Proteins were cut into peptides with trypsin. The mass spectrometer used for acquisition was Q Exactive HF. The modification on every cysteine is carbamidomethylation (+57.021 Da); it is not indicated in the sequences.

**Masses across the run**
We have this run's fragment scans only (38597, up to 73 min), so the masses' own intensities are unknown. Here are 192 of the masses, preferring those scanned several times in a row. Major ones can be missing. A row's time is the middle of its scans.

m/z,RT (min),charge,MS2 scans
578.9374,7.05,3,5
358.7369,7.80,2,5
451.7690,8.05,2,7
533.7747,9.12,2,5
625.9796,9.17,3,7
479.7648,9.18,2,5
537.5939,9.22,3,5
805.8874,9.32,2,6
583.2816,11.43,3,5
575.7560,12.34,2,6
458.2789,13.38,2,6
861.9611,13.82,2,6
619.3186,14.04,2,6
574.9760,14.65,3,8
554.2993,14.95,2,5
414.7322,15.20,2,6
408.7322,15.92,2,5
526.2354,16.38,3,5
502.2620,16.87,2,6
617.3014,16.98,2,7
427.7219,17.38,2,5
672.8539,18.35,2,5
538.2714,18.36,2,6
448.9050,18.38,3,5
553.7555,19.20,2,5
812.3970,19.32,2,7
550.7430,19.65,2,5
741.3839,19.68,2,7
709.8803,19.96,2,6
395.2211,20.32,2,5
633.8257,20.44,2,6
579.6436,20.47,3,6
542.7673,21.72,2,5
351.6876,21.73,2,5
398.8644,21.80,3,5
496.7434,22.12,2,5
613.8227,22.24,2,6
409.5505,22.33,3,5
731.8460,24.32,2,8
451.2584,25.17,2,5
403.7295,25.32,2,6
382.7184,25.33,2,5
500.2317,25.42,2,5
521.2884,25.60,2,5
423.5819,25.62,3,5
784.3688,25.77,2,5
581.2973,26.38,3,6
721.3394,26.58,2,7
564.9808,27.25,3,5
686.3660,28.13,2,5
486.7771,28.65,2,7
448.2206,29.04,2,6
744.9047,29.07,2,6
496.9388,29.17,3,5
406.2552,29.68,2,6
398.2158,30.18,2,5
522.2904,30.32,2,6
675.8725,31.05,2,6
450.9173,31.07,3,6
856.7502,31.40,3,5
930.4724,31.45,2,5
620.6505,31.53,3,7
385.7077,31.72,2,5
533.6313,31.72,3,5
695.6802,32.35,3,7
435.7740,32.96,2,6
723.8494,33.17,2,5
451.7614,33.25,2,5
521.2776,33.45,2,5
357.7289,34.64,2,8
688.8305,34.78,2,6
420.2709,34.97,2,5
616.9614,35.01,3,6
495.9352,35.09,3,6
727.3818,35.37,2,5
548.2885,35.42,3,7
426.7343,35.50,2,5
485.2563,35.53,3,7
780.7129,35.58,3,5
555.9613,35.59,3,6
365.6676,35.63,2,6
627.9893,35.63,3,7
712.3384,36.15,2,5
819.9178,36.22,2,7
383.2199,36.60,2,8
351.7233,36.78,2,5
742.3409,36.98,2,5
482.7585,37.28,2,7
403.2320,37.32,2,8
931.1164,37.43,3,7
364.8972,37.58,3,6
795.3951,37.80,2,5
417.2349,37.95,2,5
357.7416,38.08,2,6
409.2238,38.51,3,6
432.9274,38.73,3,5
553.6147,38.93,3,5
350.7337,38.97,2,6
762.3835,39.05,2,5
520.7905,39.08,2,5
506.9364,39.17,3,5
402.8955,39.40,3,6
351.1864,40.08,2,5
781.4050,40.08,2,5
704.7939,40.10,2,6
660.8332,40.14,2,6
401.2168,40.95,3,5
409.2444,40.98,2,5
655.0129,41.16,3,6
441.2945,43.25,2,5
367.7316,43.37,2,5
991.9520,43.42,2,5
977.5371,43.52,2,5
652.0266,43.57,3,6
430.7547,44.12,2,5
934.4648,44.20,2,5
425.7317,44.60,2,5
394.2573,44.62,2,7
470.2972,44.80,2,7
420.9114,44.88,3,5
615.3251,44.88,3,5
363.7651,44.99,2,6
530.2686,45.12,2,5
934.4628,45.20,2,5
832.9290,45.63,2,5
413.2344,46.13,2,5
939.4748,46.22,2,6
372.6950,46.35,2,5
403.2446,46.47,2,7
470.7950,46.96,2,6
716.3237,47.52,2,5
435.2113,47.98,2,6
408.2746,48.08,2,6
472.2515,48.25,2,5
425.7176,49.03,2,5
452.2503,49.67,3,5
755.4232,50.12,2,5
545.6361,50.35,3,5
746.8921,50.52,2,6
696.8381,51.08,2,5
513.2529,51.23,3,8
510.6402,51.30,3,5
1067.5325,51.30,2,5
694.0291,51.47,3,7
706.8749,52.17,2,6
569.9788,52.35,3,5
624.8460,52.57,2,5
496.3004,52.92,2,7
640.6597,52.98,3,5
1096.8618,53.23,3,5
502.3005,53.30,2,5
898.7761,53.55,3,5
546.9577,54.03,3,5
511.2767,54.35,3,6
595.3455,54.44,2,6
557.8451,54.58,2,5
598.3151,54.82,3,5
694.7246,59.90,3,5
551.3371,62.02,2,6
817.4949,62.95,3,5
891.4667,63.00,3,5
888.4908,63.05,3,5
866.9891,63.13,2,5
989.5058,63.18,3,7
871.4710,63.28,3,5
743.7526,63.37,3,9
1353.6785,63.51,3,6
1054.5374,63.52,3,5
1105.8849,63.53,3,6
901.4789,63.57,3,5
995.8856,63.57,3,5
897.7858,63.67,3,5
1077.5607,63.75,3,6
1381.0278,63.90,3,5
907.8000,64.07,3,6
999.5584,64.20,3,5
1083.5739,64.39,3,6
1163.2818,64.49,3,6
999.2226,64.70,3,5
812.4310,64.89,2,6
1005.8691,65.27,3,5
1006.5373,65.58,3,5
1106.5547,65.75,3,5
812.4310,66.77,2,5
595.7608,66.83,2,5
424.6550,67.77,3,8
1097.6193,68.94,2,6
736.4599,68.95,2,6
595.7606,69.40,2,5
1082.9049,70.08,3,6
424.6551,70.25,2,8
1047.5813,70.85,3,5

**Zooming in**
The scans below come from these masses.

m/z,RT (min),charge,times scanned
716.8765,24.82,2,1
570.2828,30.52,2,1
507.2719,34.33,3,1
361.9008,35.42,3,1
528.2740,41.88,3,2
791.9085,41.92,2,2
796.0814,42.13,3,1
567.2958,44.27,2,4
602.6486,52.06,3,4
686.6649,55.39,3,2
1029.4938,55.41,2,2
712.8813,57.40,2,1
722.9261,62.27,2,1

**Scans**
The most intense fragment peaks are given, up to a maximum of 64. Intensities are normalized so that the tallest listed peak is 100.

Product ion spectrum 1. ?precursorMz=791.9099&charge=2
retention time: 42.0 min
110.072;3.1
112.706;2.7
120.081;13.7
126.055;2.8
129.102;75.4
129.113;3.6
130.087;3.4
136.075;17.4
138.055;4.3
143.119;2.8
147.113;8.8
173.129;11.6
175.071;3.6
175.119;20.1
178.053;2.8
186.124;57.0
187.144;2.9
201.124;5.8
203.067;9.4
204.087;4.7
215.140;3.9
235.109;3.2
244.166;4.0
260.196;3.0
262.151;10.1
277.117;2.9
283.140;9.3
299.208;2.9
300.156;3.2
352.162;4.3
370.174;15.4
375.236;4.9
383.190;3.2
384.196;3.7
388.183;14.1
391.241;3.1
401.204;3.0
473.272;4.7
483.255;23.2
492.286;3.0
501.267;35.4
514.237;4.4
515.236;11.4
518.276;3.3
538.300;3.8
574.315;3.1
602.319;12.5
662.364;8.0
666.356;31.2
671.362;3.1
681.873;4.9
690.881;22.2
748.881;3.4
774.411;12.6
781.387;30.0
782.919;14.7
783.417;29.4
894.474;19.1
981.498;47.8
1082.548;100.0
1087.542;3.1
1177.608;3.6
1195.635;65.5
Peptide candidates:
#1 SDGKLTSLDQYISR 99%
Peak identities: 175.12 -> y1+; 262.15 -> y2+; 375.24 -> y3+; 538.30 -> y4+; 666.36 -> y5+; 781.39 -> y6+; 894.47 -> y7+; 981.50 -> y8+; 1082.55 -> y9+; 1195.64 -> y10+; 662.36 -> y11++; 690.88 -> y12++; 203.07 -> b2+; 388.18 -> b4+; 501.27 -> b5+; 602.32 -> b6+; 1177.61 -> y10-H2O+; 681.87 -> y12-H2O++; 370.17 -> b4-H2O+; 483.26 -> b5-H2O+; 175.07 -> a2+; 473.27 -> a5+; 173.13 -> internal SL-CO; 186.12 -> internal GK; 187.14 -> internal LT-CO; 201.12 -> internal SL; 215.14 -> internal LT; 299.21 -> internal GKL; 129.11 -> imm(R); 136.08 -> imm(Y)

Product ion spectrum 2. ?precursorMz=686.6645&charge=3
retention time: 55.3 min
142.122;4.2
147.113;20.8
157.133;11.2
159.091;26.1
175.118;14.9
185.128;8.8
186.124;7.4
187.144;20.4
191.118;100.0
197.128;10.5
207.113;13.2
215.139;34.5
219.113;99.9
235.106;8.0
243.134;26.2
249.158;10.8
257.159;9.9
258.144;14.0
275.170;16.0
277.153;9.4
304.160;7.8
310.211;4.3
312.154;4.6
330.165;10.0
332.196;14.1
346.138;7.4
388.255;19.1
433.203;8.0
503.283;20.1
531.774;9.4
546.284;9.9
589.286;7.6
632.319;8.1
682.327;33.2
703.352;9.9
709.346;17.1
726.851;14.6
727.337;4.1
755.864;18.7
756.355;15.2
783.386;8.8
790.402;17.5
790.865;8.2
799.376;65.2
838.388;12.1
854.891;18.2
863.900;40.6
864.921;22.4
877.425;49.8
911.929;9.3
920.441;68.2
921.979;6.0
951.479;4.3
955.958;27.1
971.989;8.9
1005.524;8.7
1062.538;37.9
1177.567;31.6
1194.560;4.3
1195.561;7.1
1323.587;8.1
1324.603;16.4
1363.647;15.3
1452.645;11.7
Peptide candidates:
#1 FALESFWDGKSSAEDLQK 99%
Peak identities: 147.11 -> y1+; 275.17 -> y2+; 388.26 -> y3+; 503.28 -> y4+; 632.32 -> y5+; 877.43 -> y8+; 1005.52 -> y9+; 1062.54 -> y10+; 531.77 -> y10++; 1177.57 -> y11+; 589.29 -> y11++; 1363.65 -> y12+; 682.33 -> y12++; 755.86 -> y13++; 799.38 -> y14++; 863.90 -> y15++; 920.44 -> y16++; 955.96 -> y17++; 219.11 -> b2+; 332.20 -> b3+; 257.16 -> y2-H2O+; 258.14 -> y2-NH3+; 790.87 -> y14-NH3++; 854.89 -> y15-H2O++; 911.93 -> y16-NH3++; 191.12 -> a2+; 157.13 -> internal AL-CO; 185.13 -> internal AL; 186.12 -> internal GK; 207.11 -> internal SF-CO; 235.11 -> internal SF; 243.13 -> internal LE; 312.15 -> internal LES-H2O; 330.17 -> internal LES; 159.09 -> imm(W)
Another precursor seems to contribute: ITLYLKEDQLEYLEER (3+), giving 175.12 -> y1+; 215.14 -> b2+; 304.16 -> y2+; 433.20 -> y3+; 546.28 -> y4+; 709.35 -> y5+; 838.39 -> y6+; 951.48 -> y7+; 1194.56 -> y9+

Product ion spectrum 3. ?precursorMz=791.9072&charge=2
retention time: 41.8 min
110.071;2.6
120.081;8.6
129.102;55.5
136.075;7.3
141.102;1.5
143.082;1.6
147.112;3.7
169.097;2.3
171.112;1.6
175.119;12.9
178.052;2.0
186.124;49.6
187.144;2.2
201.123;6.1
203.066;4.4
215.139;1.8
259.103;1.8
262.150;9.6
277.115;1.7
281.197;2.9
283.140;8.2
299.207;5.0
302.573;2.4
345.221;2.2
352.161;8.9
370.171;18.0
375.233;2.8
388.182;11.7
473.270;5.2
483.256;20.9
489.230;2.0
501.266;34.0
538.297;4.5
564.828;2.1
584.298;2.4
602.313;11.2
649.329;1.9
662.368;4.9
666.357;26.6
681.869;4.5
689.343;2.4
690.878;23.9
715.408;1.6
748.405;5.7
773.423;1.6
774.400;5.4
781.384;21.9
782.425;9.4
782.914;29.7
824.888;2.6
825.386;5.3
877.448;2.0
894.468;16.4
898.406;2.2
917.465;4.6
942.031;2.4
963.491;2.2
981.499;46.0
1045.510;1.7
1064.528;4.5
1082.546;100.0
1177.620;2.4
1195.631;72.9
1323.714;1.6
The same precursor as scan 1 and at about the same time. Recurring here: that scan's y5+, y6+, y7+, y8+, y9+, y10+, y11++ and y12++.
Peptide candidates:
#1 SDGKLTSLDQYISR 99%
Peak identities: 175.12 -> y1+; 262.15 -> y2+; 375.23 -> y3+; 538.30 -> y4+; 666.36 -> y5+; 781.38 -> y6+; 894.47 -> y7+; 981.50 -> y8+; 1082.55 -> y9+; 1195.63 -> y10+; 1323.71 -> y11+; 662.37 -> y11++; 690.88 -> y12++; 203.07 -> b2+; 388.18 -> b4+; 501.27 -> b5+; 602.31 -> b6+; 689.34 -> b7+; 1045.51 -> b10+; 649.33 -> y5-NH3+; 877.45 -> y7-NH3+; 963.49 -> y8-H2O+; 1064.53 -> y9-H2O+; 1177.62 -> y10-H2O+; 681.87 -> y12-H2O++; 370.17 -> b4-H2O+; 483.26 -> b5-H2O+; 584.30 -> b6-H2O+; 473.27 -> a5+; 186.12 -> internal GK; 187.14 -> internal LT-CO; 201.12 -> internal SL; 215.14 -> internal LT; 299.21 -> internal GKL; 136.08 -> imm(Y)

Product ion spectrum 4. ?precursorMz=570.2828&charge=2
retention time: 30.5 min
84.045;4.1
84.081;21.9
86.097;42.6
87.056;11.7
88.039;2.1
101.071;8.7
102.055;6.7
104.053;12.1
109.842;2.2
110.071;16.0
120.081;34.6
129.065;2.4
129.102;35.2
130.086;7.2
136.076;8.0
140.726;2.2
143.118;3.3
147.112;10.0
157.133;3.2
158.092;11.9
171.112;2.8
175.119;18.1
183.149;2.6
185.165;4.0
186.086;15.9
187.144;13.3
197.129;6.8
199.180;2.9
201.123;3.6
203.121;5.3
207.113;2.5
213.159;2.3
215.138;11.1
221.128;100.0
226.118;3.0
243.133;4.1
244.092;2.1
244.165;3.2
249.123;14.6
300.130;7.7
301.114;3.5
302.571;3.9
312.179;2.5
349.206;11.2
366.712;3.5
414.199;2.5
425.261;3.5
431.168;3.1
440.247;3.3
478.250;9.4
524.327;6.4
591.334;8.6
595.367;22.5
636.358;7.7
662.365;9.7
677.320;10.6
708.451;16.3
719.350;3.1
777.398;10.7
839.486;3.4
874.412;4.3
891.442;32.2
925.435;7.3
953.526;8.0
Peptide candidates: unknown

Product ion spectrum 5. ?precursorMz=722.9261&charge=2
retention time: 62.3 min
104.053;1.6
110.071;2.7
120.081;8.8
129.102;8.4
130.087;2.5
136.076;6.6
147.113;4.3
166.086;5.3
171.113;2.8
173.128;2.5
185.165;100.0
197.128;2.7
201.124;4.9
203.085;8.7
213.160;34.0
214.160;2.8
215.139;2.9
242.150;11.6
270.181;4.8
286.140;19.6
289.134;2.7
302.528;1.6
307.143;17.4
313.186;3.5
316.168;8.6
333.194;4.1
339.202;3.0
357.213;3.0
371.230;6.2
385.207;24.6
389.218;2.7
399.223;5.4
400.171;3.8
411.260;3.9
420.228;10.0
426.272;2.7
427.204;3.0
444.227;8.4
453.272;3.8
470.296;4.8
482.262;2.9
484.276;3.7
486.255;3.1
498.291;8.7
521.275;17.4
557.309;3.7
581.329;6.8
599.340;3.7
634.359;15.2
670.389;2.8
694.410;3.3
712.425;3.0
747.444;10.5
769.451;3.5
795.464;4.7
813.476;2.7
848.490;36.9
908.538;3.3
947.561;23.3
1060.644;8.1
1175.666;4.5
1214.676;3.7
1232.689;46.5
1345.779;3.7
Peptide candidates:
#1 VIGDLVTLLTLCK 99%
Peak identities: 147.11 -> y1+; 307.14 -> y2+; 420.23 -> y3+; 521.28 -> y4+; 634.36 -> y5+; 747.44 -> y6+; 848.49 -> y7+; 947.56 -> y8+; 1060.64 -> y9+; 1175.67 -> y10+; 1232.69 -> y11+; 1345.78 -> y12+; 213.16 -> b2+; 270.18 -> b3+; 385.21 -> b4+; 498.29 -> b5+; 129.10 -> y1-H2O+; 130.09 -> y1-NH3+; 289.13 -> y2-H2O+; 1214.68 -> y11-H2O+; 185.17 -> a2+; 357.21 -> a4+; 470.30 -> a5+; 171.11 -> internal IG; 173.13 -> internal VT-CO; 197.13 -> internal TL-H2O; 201.12 -> internal VT; 215.14 -> internal TL; 286.14 -> internal IGD; 399.22 -> internal IGDL; 214.16 -> b2+ M+1

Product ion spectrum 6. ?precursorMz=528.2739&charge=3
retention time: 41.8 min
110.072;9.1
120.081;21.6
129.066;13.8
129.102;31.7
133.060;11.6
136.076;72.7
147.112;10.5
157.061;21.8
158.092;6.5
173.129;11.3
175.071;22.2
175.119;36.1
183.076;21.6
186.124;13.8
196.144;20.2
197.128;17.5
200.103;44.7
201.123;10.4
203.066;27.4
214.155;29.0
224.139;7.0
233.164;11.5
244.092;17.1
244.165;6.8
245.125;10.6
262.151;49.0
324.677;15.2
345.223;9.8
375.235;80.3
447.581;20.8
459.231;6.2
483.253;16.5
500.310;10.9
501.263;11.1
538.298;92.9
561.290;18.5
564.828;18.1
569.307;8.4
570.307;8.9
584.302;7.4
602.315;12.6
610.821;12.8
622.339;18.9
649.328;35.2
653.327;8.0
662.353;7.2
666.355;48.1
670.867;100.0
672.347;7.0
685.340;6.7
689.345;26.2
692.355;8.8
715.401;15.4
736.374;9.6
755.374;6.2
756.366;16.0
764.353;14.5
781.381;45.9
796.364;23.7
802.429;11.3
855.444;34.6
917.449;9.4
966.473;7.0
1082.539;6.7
Same neutral mass as scan 3, in a different charge state and at about the same time. The peaks in common include scan 3's b7+, y1+, y2+, y3+, y4+, y5+, y6+ and y9+.
Peptide candidates:
#1 SDGKLTSLDQYISR 99%
Peak identities: 175.12 -> y1+; 262.15 -> y2+; 375.24 -> y3+; 538.30 -> y4+; 666.36 -> y5+; 781.38 -> y6+; 1082.54 -> y9+; 203.07 -> b2+; 501.26 -> b5+; 602.32 -> b6+; 689.35 -> b7+; 802.43 -> b8+; 917.45 -> b9+; 459.23 -> b9++; 158.09 -> y1-NH3+; 245.13 -> y2-NH3+; 649.33 -> y5-NH3+; 324.68 -> y5-H2O++; 764.35 -> y6-NH3+; 483.25 -> b5-H2O+; 584.30 -> b6-H2O+; 175.07 -> a2+; 173.13 -> internal SL-CO; 186.12 -> internal GK; 201.12 -> internal SL; 244.09 -> internal DQ; 136.08 -> imm(Y)

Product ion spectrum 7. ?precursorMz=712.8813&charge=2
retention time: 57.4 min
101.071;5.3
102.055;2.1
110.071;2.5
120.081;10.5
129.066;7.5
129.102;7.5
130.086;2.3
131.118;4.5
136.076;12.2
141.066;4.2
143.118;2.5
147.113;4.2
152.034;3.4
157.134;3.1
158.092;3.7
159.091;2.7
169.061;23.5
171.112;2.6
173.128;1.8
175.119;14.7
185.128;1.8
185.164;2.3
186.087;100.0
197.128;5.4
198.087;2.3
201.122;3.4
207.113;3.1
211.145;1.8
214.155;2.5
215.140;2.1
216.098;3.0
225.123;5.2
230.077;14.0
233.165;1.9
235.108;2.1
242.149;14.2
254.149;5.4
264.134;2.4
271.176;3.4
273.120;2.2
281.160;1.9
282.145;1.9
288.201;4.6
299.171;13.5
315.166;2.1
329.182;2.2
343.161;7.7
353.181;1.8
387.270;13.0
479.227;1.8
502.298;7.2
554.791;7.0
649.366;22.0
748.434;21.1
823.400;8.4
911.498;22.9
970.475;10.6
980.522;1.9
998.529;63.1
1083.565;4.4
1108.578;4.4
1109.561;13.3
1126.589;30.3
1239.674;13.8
Peptide candidates:
#1 GQIQSYVFDVIR 99%
Peak identities: 175.12 -> y1+; 288.20 -> y2+; 387.27 -> y3+; 502.30 -> y4+; 649.37 -> y5+; 748.43 -> y6+; 911.50 -> y7+; 998.53 -> y8+; 1126.59 -> y9+; 1239.67 -> y10+; 186.09 -> b2+; 299.17 -> b3+; 980.52 -> y8-H2O+; 1108.58 -> y9-H2O+; 1109.56 -> y9-NH3+; 554.79 -> y9-H2O++; 169.06 -> b2-NH3+; 281.16 -> b3-H2O+; 282.15 -> b3-NH3+; 158.09 -> a2+; 271.18 -> a3+; 198.09 -> internal QS-H2O; 214.16 -> internal QI-CO; 216.10 -> internal QS; 242.15 -> internal QI; 329.18 -> internal IQS; 101.07 -> imm(Q); 120.08 -> imm(F); 136.08 -> imm(Y)

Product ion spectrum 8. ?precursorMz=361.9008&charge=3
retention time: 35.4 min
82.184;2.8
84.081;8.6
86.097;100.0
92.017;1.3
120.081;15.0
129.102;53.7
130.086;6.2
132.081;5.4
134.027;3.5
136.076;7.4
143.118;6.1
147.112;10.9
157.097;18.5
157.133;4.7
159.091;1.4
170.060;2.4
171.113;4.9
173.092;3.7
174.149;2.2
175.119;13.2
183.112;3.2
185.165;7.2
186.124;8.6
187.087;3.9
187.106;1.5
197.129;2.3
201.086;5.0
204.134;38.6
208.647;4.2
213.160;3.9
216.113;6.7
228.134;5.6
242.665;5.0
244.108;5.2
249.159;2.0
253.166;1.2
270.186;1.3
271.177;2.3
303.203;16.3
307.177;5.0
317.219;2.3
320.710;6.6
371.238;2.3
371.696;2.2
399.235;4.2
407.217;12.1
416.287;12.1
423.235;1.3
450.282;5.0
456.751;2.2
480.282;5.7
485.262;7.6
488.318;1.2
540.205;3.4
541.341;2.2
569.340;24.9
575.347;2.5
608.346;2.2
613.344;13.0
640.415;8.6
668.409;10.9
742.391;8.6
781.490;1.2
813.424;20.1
Peptide candidates:
#1 LRELGVLVGK 95%
Peak identities: 147.11 -> y1+; 204.13 -> y2+; 303.20 -> y3+; 416.29 -> y4+; 208.65 -> y4++; 399.24 -> b3+; 569.34 -> b5+; 668.41 -> b6+; 781.49 -> b7+; 129.10 -> y1-H2O+; 130.09 -> y1-NH3+; 186.12 -> y2-H2O+; 187.11 -> y2-NH3+; 253.17 -> b2-NH3+; 371.24 -> a3+; 541.34 -> a5+; 640.42 -> a6+; 143.12 -> internal LG-CO; 157.10 -> internal GV; 171.11 -> internal LG; 185.17 -> internal VL-CO; 213.16 -> internal VL; 84.08 -> imm(K-NH3); 86.10 -> imm(L/I)

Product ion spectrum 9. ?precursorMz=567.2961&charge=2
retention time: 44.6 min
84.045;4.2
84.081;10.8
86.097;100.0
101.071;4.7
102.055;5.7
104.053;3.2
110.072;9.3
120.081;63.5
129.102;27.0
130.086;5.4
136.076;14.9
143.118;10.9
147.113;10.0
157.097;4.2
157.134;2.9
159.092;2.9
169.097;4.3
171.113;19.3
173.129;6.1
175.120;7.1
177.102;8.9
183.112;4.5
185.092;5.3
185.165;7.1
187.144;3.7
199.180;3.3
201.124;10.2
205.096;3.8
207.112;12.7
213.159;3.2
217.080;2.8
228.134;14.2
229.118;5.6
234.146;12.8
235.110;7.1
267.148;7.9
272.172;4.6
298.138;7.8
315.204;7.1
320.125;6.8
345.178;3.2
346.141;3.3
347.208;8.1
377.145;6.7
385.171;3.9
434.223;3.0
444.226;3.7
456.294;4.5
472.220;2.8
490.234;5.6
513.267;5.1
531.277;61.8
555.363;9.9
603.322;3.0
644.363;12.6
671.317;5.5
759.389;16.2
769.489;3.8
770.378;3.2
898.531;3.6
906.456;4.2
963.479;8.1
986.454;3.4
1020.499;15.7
Peptide candidates:
#1 LGGFDIPAESK 99%
Peak identities: 147.11 -> y1+; 234.15 -> y2+; 434.22 -> y4+; 531.28 -> y5+; 644.36 -> y6+; 759.39 -> y7+; 906.46 -> y8+; 963.48 -> y9+; 1020.50 -> y10+; 171.11 -> b2+; 228.13 -> b3+; 490.23 -> b5+; 129.10 -> y1-H2O+; 130.09 -> y1-NH3+; 345.18 -> y3-H2O+; 513.27 -> y5-H2O+; 472.22 -> b5-H2O+; 143.12 -> a2+; 169.10 -> internal PA; 177.10 -> internal GF-CO; 201.12 -> internal DI-CO; 205.10 -> internal GF; 217.08 -> internal ES; 229.12 -> internal DI; 298.14 -> internal PAE; 320.13 -> internal GFD; 377.15 -> internal GGFD; 385.17 -> internal PAES; 84.05 -> imm(E-H2O); 84.08 -> imm(K-NH3); 86.10 -> imm(L/I); 102.06 -> imm(E); 120.08 -> imm(F)

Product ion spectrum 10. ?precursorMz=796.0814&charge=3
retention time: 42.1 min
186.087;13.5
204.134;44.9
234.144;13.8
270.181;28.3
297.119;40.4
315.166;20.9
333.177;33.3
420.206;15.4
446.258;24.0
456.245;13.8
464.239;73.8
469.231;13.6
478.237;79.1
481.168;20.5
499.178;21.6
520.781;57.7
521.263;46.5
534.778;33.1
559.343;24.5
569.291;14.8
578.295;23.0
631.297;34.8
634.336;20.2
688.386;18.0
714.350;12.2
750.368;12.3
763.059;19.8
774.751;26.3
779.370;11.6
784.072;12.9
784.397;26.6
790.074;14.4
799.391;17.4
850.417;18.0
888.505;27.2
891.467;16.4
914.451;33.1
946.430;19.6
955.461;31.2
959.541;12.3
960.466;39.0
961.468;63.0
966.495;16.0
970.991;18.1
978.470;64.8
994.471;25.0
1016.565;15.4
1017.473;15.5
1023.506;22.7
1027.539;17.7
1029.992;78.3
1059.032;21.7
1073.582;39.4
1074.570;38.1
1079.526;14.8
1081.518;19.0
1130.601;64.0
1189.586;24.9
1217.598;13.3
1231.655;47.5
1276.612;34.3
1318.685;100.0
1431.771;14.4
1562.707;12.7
Peptide candidates:
#1 VGLADKM[Oxidation]SHISTGGGASLELLEGK 98%
Peak identities: 204.13 -> y2+; 333.18 -> y3+; 446.26 -> y4+; 559.34 -> y5+; 688.39 -> y6+; 888.51 -> y8+; 959.54 -> y9+; 1016.57 -> y10+; 1073.58 -> y11+; 1130.60 -> y12+; 1231.66 -> y13+; 1318.69 -> y14+; 1431.77 -> y15+; 1023.51 -> y20++; 1059.03 -> y21++; 763.06 -> y23+++; 270.18 -> b3+; 456.25 -> b5+; 955.46 -> b9+; 478.24 -> b9++; 534.78 -> b10++; 578.30 -> b11++; 714.35 -> b15++; 914.45 -> b19++; 970.99 -> b20++; 1027.54 -> b21++; 315.17 -> y3-H2O+; 891.47 -> b9-CH4SO+; 469.23 -> b9-H2O++; 569.29 -> b11-H2O++; 774.75 -> parent-CH4SO+++; 790.07 -> parent-H2O+++; 186.09 -> internal GGA

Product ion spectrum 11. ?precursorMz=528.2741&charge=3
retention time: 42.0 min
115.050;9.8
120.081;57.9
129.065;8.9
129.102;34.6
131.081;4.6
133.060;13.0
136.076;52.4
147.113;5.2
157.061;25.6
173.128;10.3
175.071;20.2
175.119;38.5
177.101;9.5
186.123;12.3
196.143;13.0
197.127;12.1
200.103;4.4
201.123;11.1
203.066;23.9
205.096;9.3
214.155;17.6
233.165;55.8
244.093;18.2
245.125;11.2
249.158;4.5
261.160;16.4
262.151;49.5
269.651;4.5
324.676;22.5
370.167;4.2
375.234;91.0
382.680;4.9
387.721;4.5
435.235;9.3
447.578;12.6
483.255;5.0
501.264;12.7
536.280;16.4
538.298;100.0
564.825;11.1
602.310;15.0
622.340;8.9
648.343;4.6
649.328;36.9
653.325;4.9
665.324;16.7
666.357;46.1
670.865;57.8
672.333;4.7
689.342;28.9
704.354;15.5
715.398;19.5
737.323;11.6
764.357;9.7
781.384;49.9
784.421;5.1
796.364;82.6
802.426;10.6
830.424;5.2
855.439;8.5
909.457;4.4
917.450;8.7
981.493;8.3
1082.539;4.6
Same precursor as scan 6 and at about the same time. Shared peaks include scan 6's b9+, y1+, y2+, y3+, y4+, y5+, y6+ and y9+.
Peptide candidates:
#1 SDGKLTSLDQYISR 99%
Peak identities: 175.12 -> y1+; 262.15 -> y2+; 375.23 -> y3+; 538.30 -> y4+; 269.65 -> y4++; 666.36 -> y5+; 781.38 -> y6+; 981.49 -> y8+; 1082.54 -> y9+; 203.07 -> b2+; 501.26 -> b5+; 602.31 -> b6+; 689.34 -> b7+; 802.43 -> b8+; 917.45 -> b9+; 245.13 -> y2-NH3+; 648.34 -> y5-H2O+; 649.33 -> y5-NH3+; 324.68 -> y5-H2O++; 764.36 -> y6-NH3+; 382.68 -> y6-NH3++; 370.17 -> b4-H2O+; 483.26 -> b5-H2O+; 784.42 -> b8-H2O+; 175.07 -> a2+; 173.13 -> internal SL-CO; 186.12 -> internal GK; 201.12 -> internal SL; 244.09 -> internal DQ; 136.08 -> imm(Y)

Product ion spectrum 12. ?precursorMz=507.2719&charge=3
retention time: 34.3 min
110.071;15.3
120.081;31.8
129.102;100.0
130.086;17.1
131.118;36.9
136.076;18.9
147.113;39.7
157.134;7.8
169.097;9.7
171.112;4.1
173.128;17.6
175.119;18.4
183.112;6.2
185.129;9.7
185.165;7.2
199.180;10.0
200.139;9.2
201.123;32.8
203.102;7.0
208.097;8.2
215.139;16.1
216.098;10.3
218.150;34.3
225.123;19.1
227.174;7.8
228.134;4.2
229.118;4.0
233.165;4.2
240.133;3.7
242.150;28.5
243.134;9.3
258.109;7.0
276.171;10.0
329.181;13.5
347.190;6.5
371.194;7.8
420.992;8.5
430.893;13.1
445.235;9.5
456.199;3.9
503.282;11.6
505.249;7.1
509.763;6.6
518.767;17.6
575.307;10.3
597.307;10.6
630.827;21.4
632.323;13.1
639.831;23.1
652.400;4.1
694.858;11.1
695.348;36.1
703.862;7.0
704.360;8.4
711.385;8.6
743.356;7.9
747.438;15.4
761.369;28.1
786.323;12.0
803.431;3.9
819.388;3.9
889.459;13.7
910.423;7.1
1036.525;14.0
Peptide candidates:
#1 LQELFKEEGVEAK 99%
Peak identities: 147.11 -> y1+; 218.15 -> y2+; 347.19 -> y3+; 503.28 -> y5+; 632.32 -> y6+; 761.37 -> y7+; 889.46 -> y8+; 445.24 -> y8++; 1036.53 -> y9+; 518.77 -> y9++; 575.31 -> y10++; 639.83 -> y11++; 703.86 -> y12++; 242.15 -> b2+; 371.19 -> b3+; 129.10 -> y1-H2O+; 130.09 -> y1-NH3+; 200.14 -> y2-H2O+; 201.12 -> y2-NH3+; 329.18 -> y3-H2O+; 743.36 -> y7-H2O+; 509.76 -> y9-H2O++; 630.83 -> y11-H2O++; 694.86 -> y12-H2O++; 695.35 -> y12-NH3++; 225.12 -> b2-NH3+; 215.14 -> internal EL-CO; 229.12 -> internal VE; 243.13 -> internal EL; 258.11 -> internal QE; 276.17 -> internal FK; 120.08 -> imm(F); 704.36 -> y12++ M+1

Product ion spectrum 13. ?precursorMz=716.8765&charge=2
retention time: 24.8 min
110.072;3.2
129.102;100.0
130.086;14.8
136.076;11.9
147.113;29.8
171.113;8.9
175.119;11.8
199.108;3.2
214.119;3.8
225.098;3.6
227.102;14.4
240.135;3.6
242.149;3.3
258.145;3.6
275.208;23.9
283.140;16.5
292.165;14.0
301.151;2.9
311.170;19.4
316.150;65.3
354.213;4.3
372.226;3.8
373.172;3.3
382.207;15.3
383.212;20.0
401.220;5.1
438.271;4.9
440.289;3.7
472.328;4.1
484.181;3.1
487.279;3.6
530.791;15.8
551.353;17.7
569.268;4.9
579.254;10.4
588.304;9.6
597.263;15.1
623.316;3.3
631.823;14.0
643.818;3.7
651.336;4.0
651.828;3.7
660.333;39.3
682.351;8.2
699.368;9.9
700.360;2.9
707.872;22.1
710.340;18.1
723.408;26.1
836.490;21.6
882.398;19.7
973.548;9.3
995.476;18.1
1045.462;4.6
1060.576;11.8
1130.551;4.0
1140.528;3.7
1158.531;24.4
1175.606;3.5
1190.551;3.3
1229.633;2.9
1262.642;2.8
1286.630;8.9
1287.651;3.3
Peptide candidates:
#1 IGSDSHLGEVYKK 99%
Peak identities: 147.11 -> y1+; 275.21 -> y2+; 438.27 -> y3+; 723.41 -> y6+; 836.49 -> y7+; 973.55 -> y8+; 487.28 -> y8++; 1060.58 -> y9+; 530.79 -> y9++; 1175.61 -> y10+; 588.30 -> y10++; 1262.64 -> y11+; 631.82 -> y11++; 660.33 -> y12++; 171.11 -> b2+; 258.15 -> b3+; 373.17 -> b4+; 597.26 -> b6+; 710.34 -> b7+; 995.48 -> b10+; 1158.53 -> b11+; 1286.63 -> b12+; 643.82 -> b12++; 129.10 -> y1-H2O+; 130.09 -> y1-NH3+; 623.32 -> y11-NH3++; 651.34 -> y12-H2O++; 651.83 -> y12-NH3++; 240.14 -> b3-H2O+; 579.25 -> b6-H2O+; 1140.53 -> b11-H2O+; 569.27 -> a6+; 682.35 -> a7+; 1130.55 -> a11+; 707.87 -> parent-H2O++; 225.10 -> internal SH; 292.17 -> internal YK; 110.07 -> imm(H); 136.08 -> imm(Y)

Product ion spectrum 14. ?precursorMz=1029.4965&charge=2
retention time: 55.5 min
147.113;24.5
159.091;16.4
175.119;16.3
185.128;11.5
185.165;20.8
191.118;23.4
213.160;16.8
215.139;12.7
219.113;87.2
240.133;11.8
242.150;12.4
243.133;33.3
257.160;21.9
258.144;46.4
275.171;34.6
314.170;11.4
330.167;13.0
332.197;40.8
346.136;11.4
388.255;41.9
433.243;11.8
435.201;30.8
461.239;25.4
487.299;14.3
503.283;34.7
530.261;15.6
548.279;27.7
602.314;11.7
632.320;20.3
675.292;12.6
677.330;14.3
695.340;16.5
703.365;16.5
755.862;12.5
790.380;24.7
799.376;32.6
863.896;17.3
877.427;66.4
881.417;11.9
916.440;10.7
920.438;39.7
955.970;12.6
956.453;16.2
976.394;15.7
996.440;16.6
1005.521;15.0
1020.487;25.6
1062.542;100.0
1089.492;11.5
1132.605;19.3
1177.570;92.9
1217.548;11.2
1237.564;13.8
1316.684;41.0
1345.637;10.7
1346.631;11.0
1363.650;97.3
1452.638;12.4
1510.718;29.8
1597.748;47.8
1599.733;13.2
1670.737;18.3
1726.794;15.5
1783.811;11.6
Same neutral mass as scan 2, in a different charge state and at about the same time. Recurring here: scan 2's y10+, y11+, y12+, y13++, y14++, y15++, y16++ and y17++.
Peptide candidates:
#1 FALESFWDGKSSAEDLQK 99%
Peak identities: 147.11 -> y1+; 275.17 -> y2+; 388.26 -> y3+; 503.28 -> y4+; 632.32 -> y5+; 703.37 -> y6+; 877.43 -> y8+; 1005.52 -> y9+; 1062.54 -> y10+; 1177.57 -> y11+; 1363.65 -> y12+; 1510.72 -> y13+; 755.86 -> y13++; 1597.75 -> y14+; 799.38 -> y14++; 1726.79 -> y15+; 863.90 -> y15++; 920.44 -> y16++; 955.97 -> y17++; 219.11 -> b2+; 332.20 -> b3+; 461.24 -> b4+; 695.34 -> b6+; 881.42 -> b7+; 996.44 -> b8+; 1670.74 -> b15+; 1783.81 -> b16+; 257.16 -> y2-H2O+; 258.14 -> y2-NH3+; 1345.64 -> y12-H2O+; 1346.63 -> y12-NH3+; 530.26 -> b5-H2O+; 677.33 -> b6-H2O+; 191.12 -> a2+; 433.24 -> a4+; 1020.49 -> parent-H2O++; 185.13 -> internal AL; 215.14 -> internal LE-CO; 242.15 -> internal LQ; 243.13 -> internal LE; 314.17 -> internal ALE; 330.17 -> internal LES; 159.09 -> imm(W)

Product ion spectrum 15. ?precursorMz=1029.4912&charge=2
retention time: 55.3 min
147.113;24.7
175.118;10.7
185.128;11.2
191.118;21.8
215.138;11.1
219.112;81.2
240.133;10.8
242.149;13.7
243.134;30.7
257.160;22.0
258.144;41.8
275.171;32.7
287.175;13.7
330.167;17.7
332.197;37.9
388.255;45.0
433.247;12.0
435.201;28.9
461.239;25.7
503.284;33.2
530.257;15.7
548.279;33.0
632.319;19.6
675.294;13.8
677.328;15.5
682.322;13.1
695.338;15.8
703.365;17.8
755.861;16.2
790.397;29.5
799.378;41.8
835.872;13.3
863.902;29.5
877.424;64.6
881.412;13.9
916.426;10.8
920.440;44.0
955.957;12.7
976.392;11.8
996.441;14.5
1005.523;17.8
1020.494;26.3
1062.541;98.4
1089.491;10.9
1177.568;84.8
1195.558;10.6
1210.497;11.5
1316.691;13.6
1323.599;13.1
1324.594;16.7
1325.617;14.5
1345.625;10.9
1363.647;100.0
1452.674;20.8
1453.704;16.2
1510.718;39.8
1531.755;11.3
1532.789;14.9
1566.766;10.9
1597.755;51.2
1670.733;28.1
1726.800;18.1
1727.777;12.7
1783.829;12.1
Same neutral mass as scan 2, at another charge and at about the same time. Recurring here: that scan's y11+, y12+, y12++, y13++, y14++, y15++, y16++ and y17++.
Peptide candidates:
#1 FALESFWDGKSSAEDLQK 99%
Peak identities: 147.11 -> y1+; 275.17 -> y2+; 388.26 -> y3+; 503.28 -> y4+; 632.32 -> y5+; 703.37 -> y6+; 790.40 -> y7+; 877.42 -> y8+; 1005.52 -> y9+; 1062.54 -> y10+; 1177.57 -> y11+; 1363.65 -> y12+; 682.32 -> y12++; 1510.72 -> y13+; 755.86 -> y13++; 1597.76 -> y14+; 799.38 -> y14++; 1726.80 -> y15+; 863.90 -> y15++; 920.44 -> y16++; 955.96 -> y17++; 219.11 -> b2+; 332.20 -> b3+; 461.24 -> b4+; 695.34 -> b6+; 881.41 -> b7+; 996.44 -> b8+; 1670.73 -> b15+; 835.87 -> b15++; 1783.83 -> b16+; 257.16 -> y2-H2O+; 258.14 -> y2-NH3+; 1345.63 -> y12-H2O+; 530.26 -> b5-H2O+; 677.33 -> b6-H2O+; 191.12 -> a2+; 433.25 -> a4+; 1020.49 -> parent-H2O++; 185.13 -> internal AL; 215.14 -> internal LE-CO; 242.15 -> internal LQ; 243.13 -> internal LE; 330.17 -> internal LES

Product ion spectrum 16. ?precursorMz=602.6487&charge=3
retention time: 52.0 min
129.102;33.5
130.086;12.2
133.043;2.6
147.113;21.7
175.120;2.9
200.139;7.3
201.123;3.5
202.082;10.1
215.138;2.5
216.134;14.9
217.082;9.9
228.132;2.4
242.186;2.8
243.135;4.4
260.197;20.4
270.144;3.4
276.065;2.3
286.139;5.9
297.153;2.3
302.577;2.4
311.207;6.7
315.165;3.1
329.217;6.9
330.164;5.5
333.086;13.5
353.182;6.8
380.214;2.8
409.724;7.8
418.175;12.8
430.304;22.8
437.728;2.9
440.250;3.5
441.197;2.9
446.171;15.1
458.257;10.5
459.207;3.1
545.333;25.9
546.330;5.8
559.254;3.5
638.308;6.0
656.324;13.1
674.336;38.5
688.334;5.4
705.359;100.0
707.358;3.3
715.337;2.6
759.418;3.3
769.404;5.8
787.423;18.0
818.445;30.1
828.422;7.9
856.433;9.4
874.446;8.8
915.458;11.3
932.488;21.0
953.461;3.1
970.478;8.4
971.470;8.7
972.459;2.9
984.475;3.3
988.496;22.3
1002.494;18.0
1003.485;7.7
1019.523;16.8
Peptide candidates:
#1 SKIESELSNICDGILK 99%
Peak identities: 147.11 -> y1+; 260.20 -> y2+; 430.30 -> y4+; 545.33 -> y5+; 705.36 -> y6+; 353.18 -> y6++; 818.45 -> y7+; 409.72 -> y7++; 932.49 -> y8+; 1019.52 -> y9+; 216.13 -> b2+; 329.22 -> b3+; 458.26 -> b4+; 674.34 -> b6+; 787.42 -> b7+; 874.45 -> b8+; 437.73 -> b8++; 988.50 -> b9+; 129.10 -> y1-H2O+; 130.09 -> y1-NH3+; 242.19 -> y2-H2O+; 688.33 -> y6-NH3+; 915.46 -> y8-NH3+; 1002.49 -> y9-NH3+; 311.21 -> b3-H2O+; 440.25 -> b4-H2O+; 656.32 -> b6-H2O+; 769.40 -> b7-H2O+; 856.43 -> b8-H2O+; 970.48 -> b9-H2O+; 971.47 -> b9-NH3+; 200.14 -> internal NI-CO; 201.12 -> internal LS; 202.08 -> internal SN; 215.14 -> internal IE-CO; 217.08 -> internal ES; 228.13 -> internal NI; 243.14 -> internal IE; 276.07 -> internal CD; 286.14 -> internal DGI; 297.15 -> internal LSN-H2O; 315.17 -> internal LSN; 330.16 -> internal IES; 333.09 -> internal CDG; 446.17 -> internal ICDG; 459.21 -> internal IESE; 133.04 -> imm(C(cam))

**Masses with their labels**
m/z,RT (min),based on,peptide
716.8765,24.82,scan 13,IGSDSHLGEVYKK
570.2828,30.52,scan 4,unknown
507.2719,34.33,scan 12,LQELFKEEGVEAK
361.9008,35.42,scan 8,LRELGVLVGK
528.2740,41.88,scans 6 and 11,SDGKLTSLDQYISR
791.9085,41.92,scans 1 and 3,SDGKLTSLDQYISR
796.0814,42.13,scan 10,VGLADKM[Oxidation]SHISTGGGASLELLEGK
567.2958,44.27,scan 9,LGGFDIPAESK
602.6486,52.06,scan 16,SKIESELSNICDGILK
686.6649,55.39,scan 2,FALESFWDGKSSAEDLQK
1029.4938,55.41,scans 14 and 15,FALESFWDGKSSAEDLQK
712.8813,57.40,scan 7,GQIQSYVFDVIR
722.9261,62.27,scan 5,VIGDLVTLLTLCK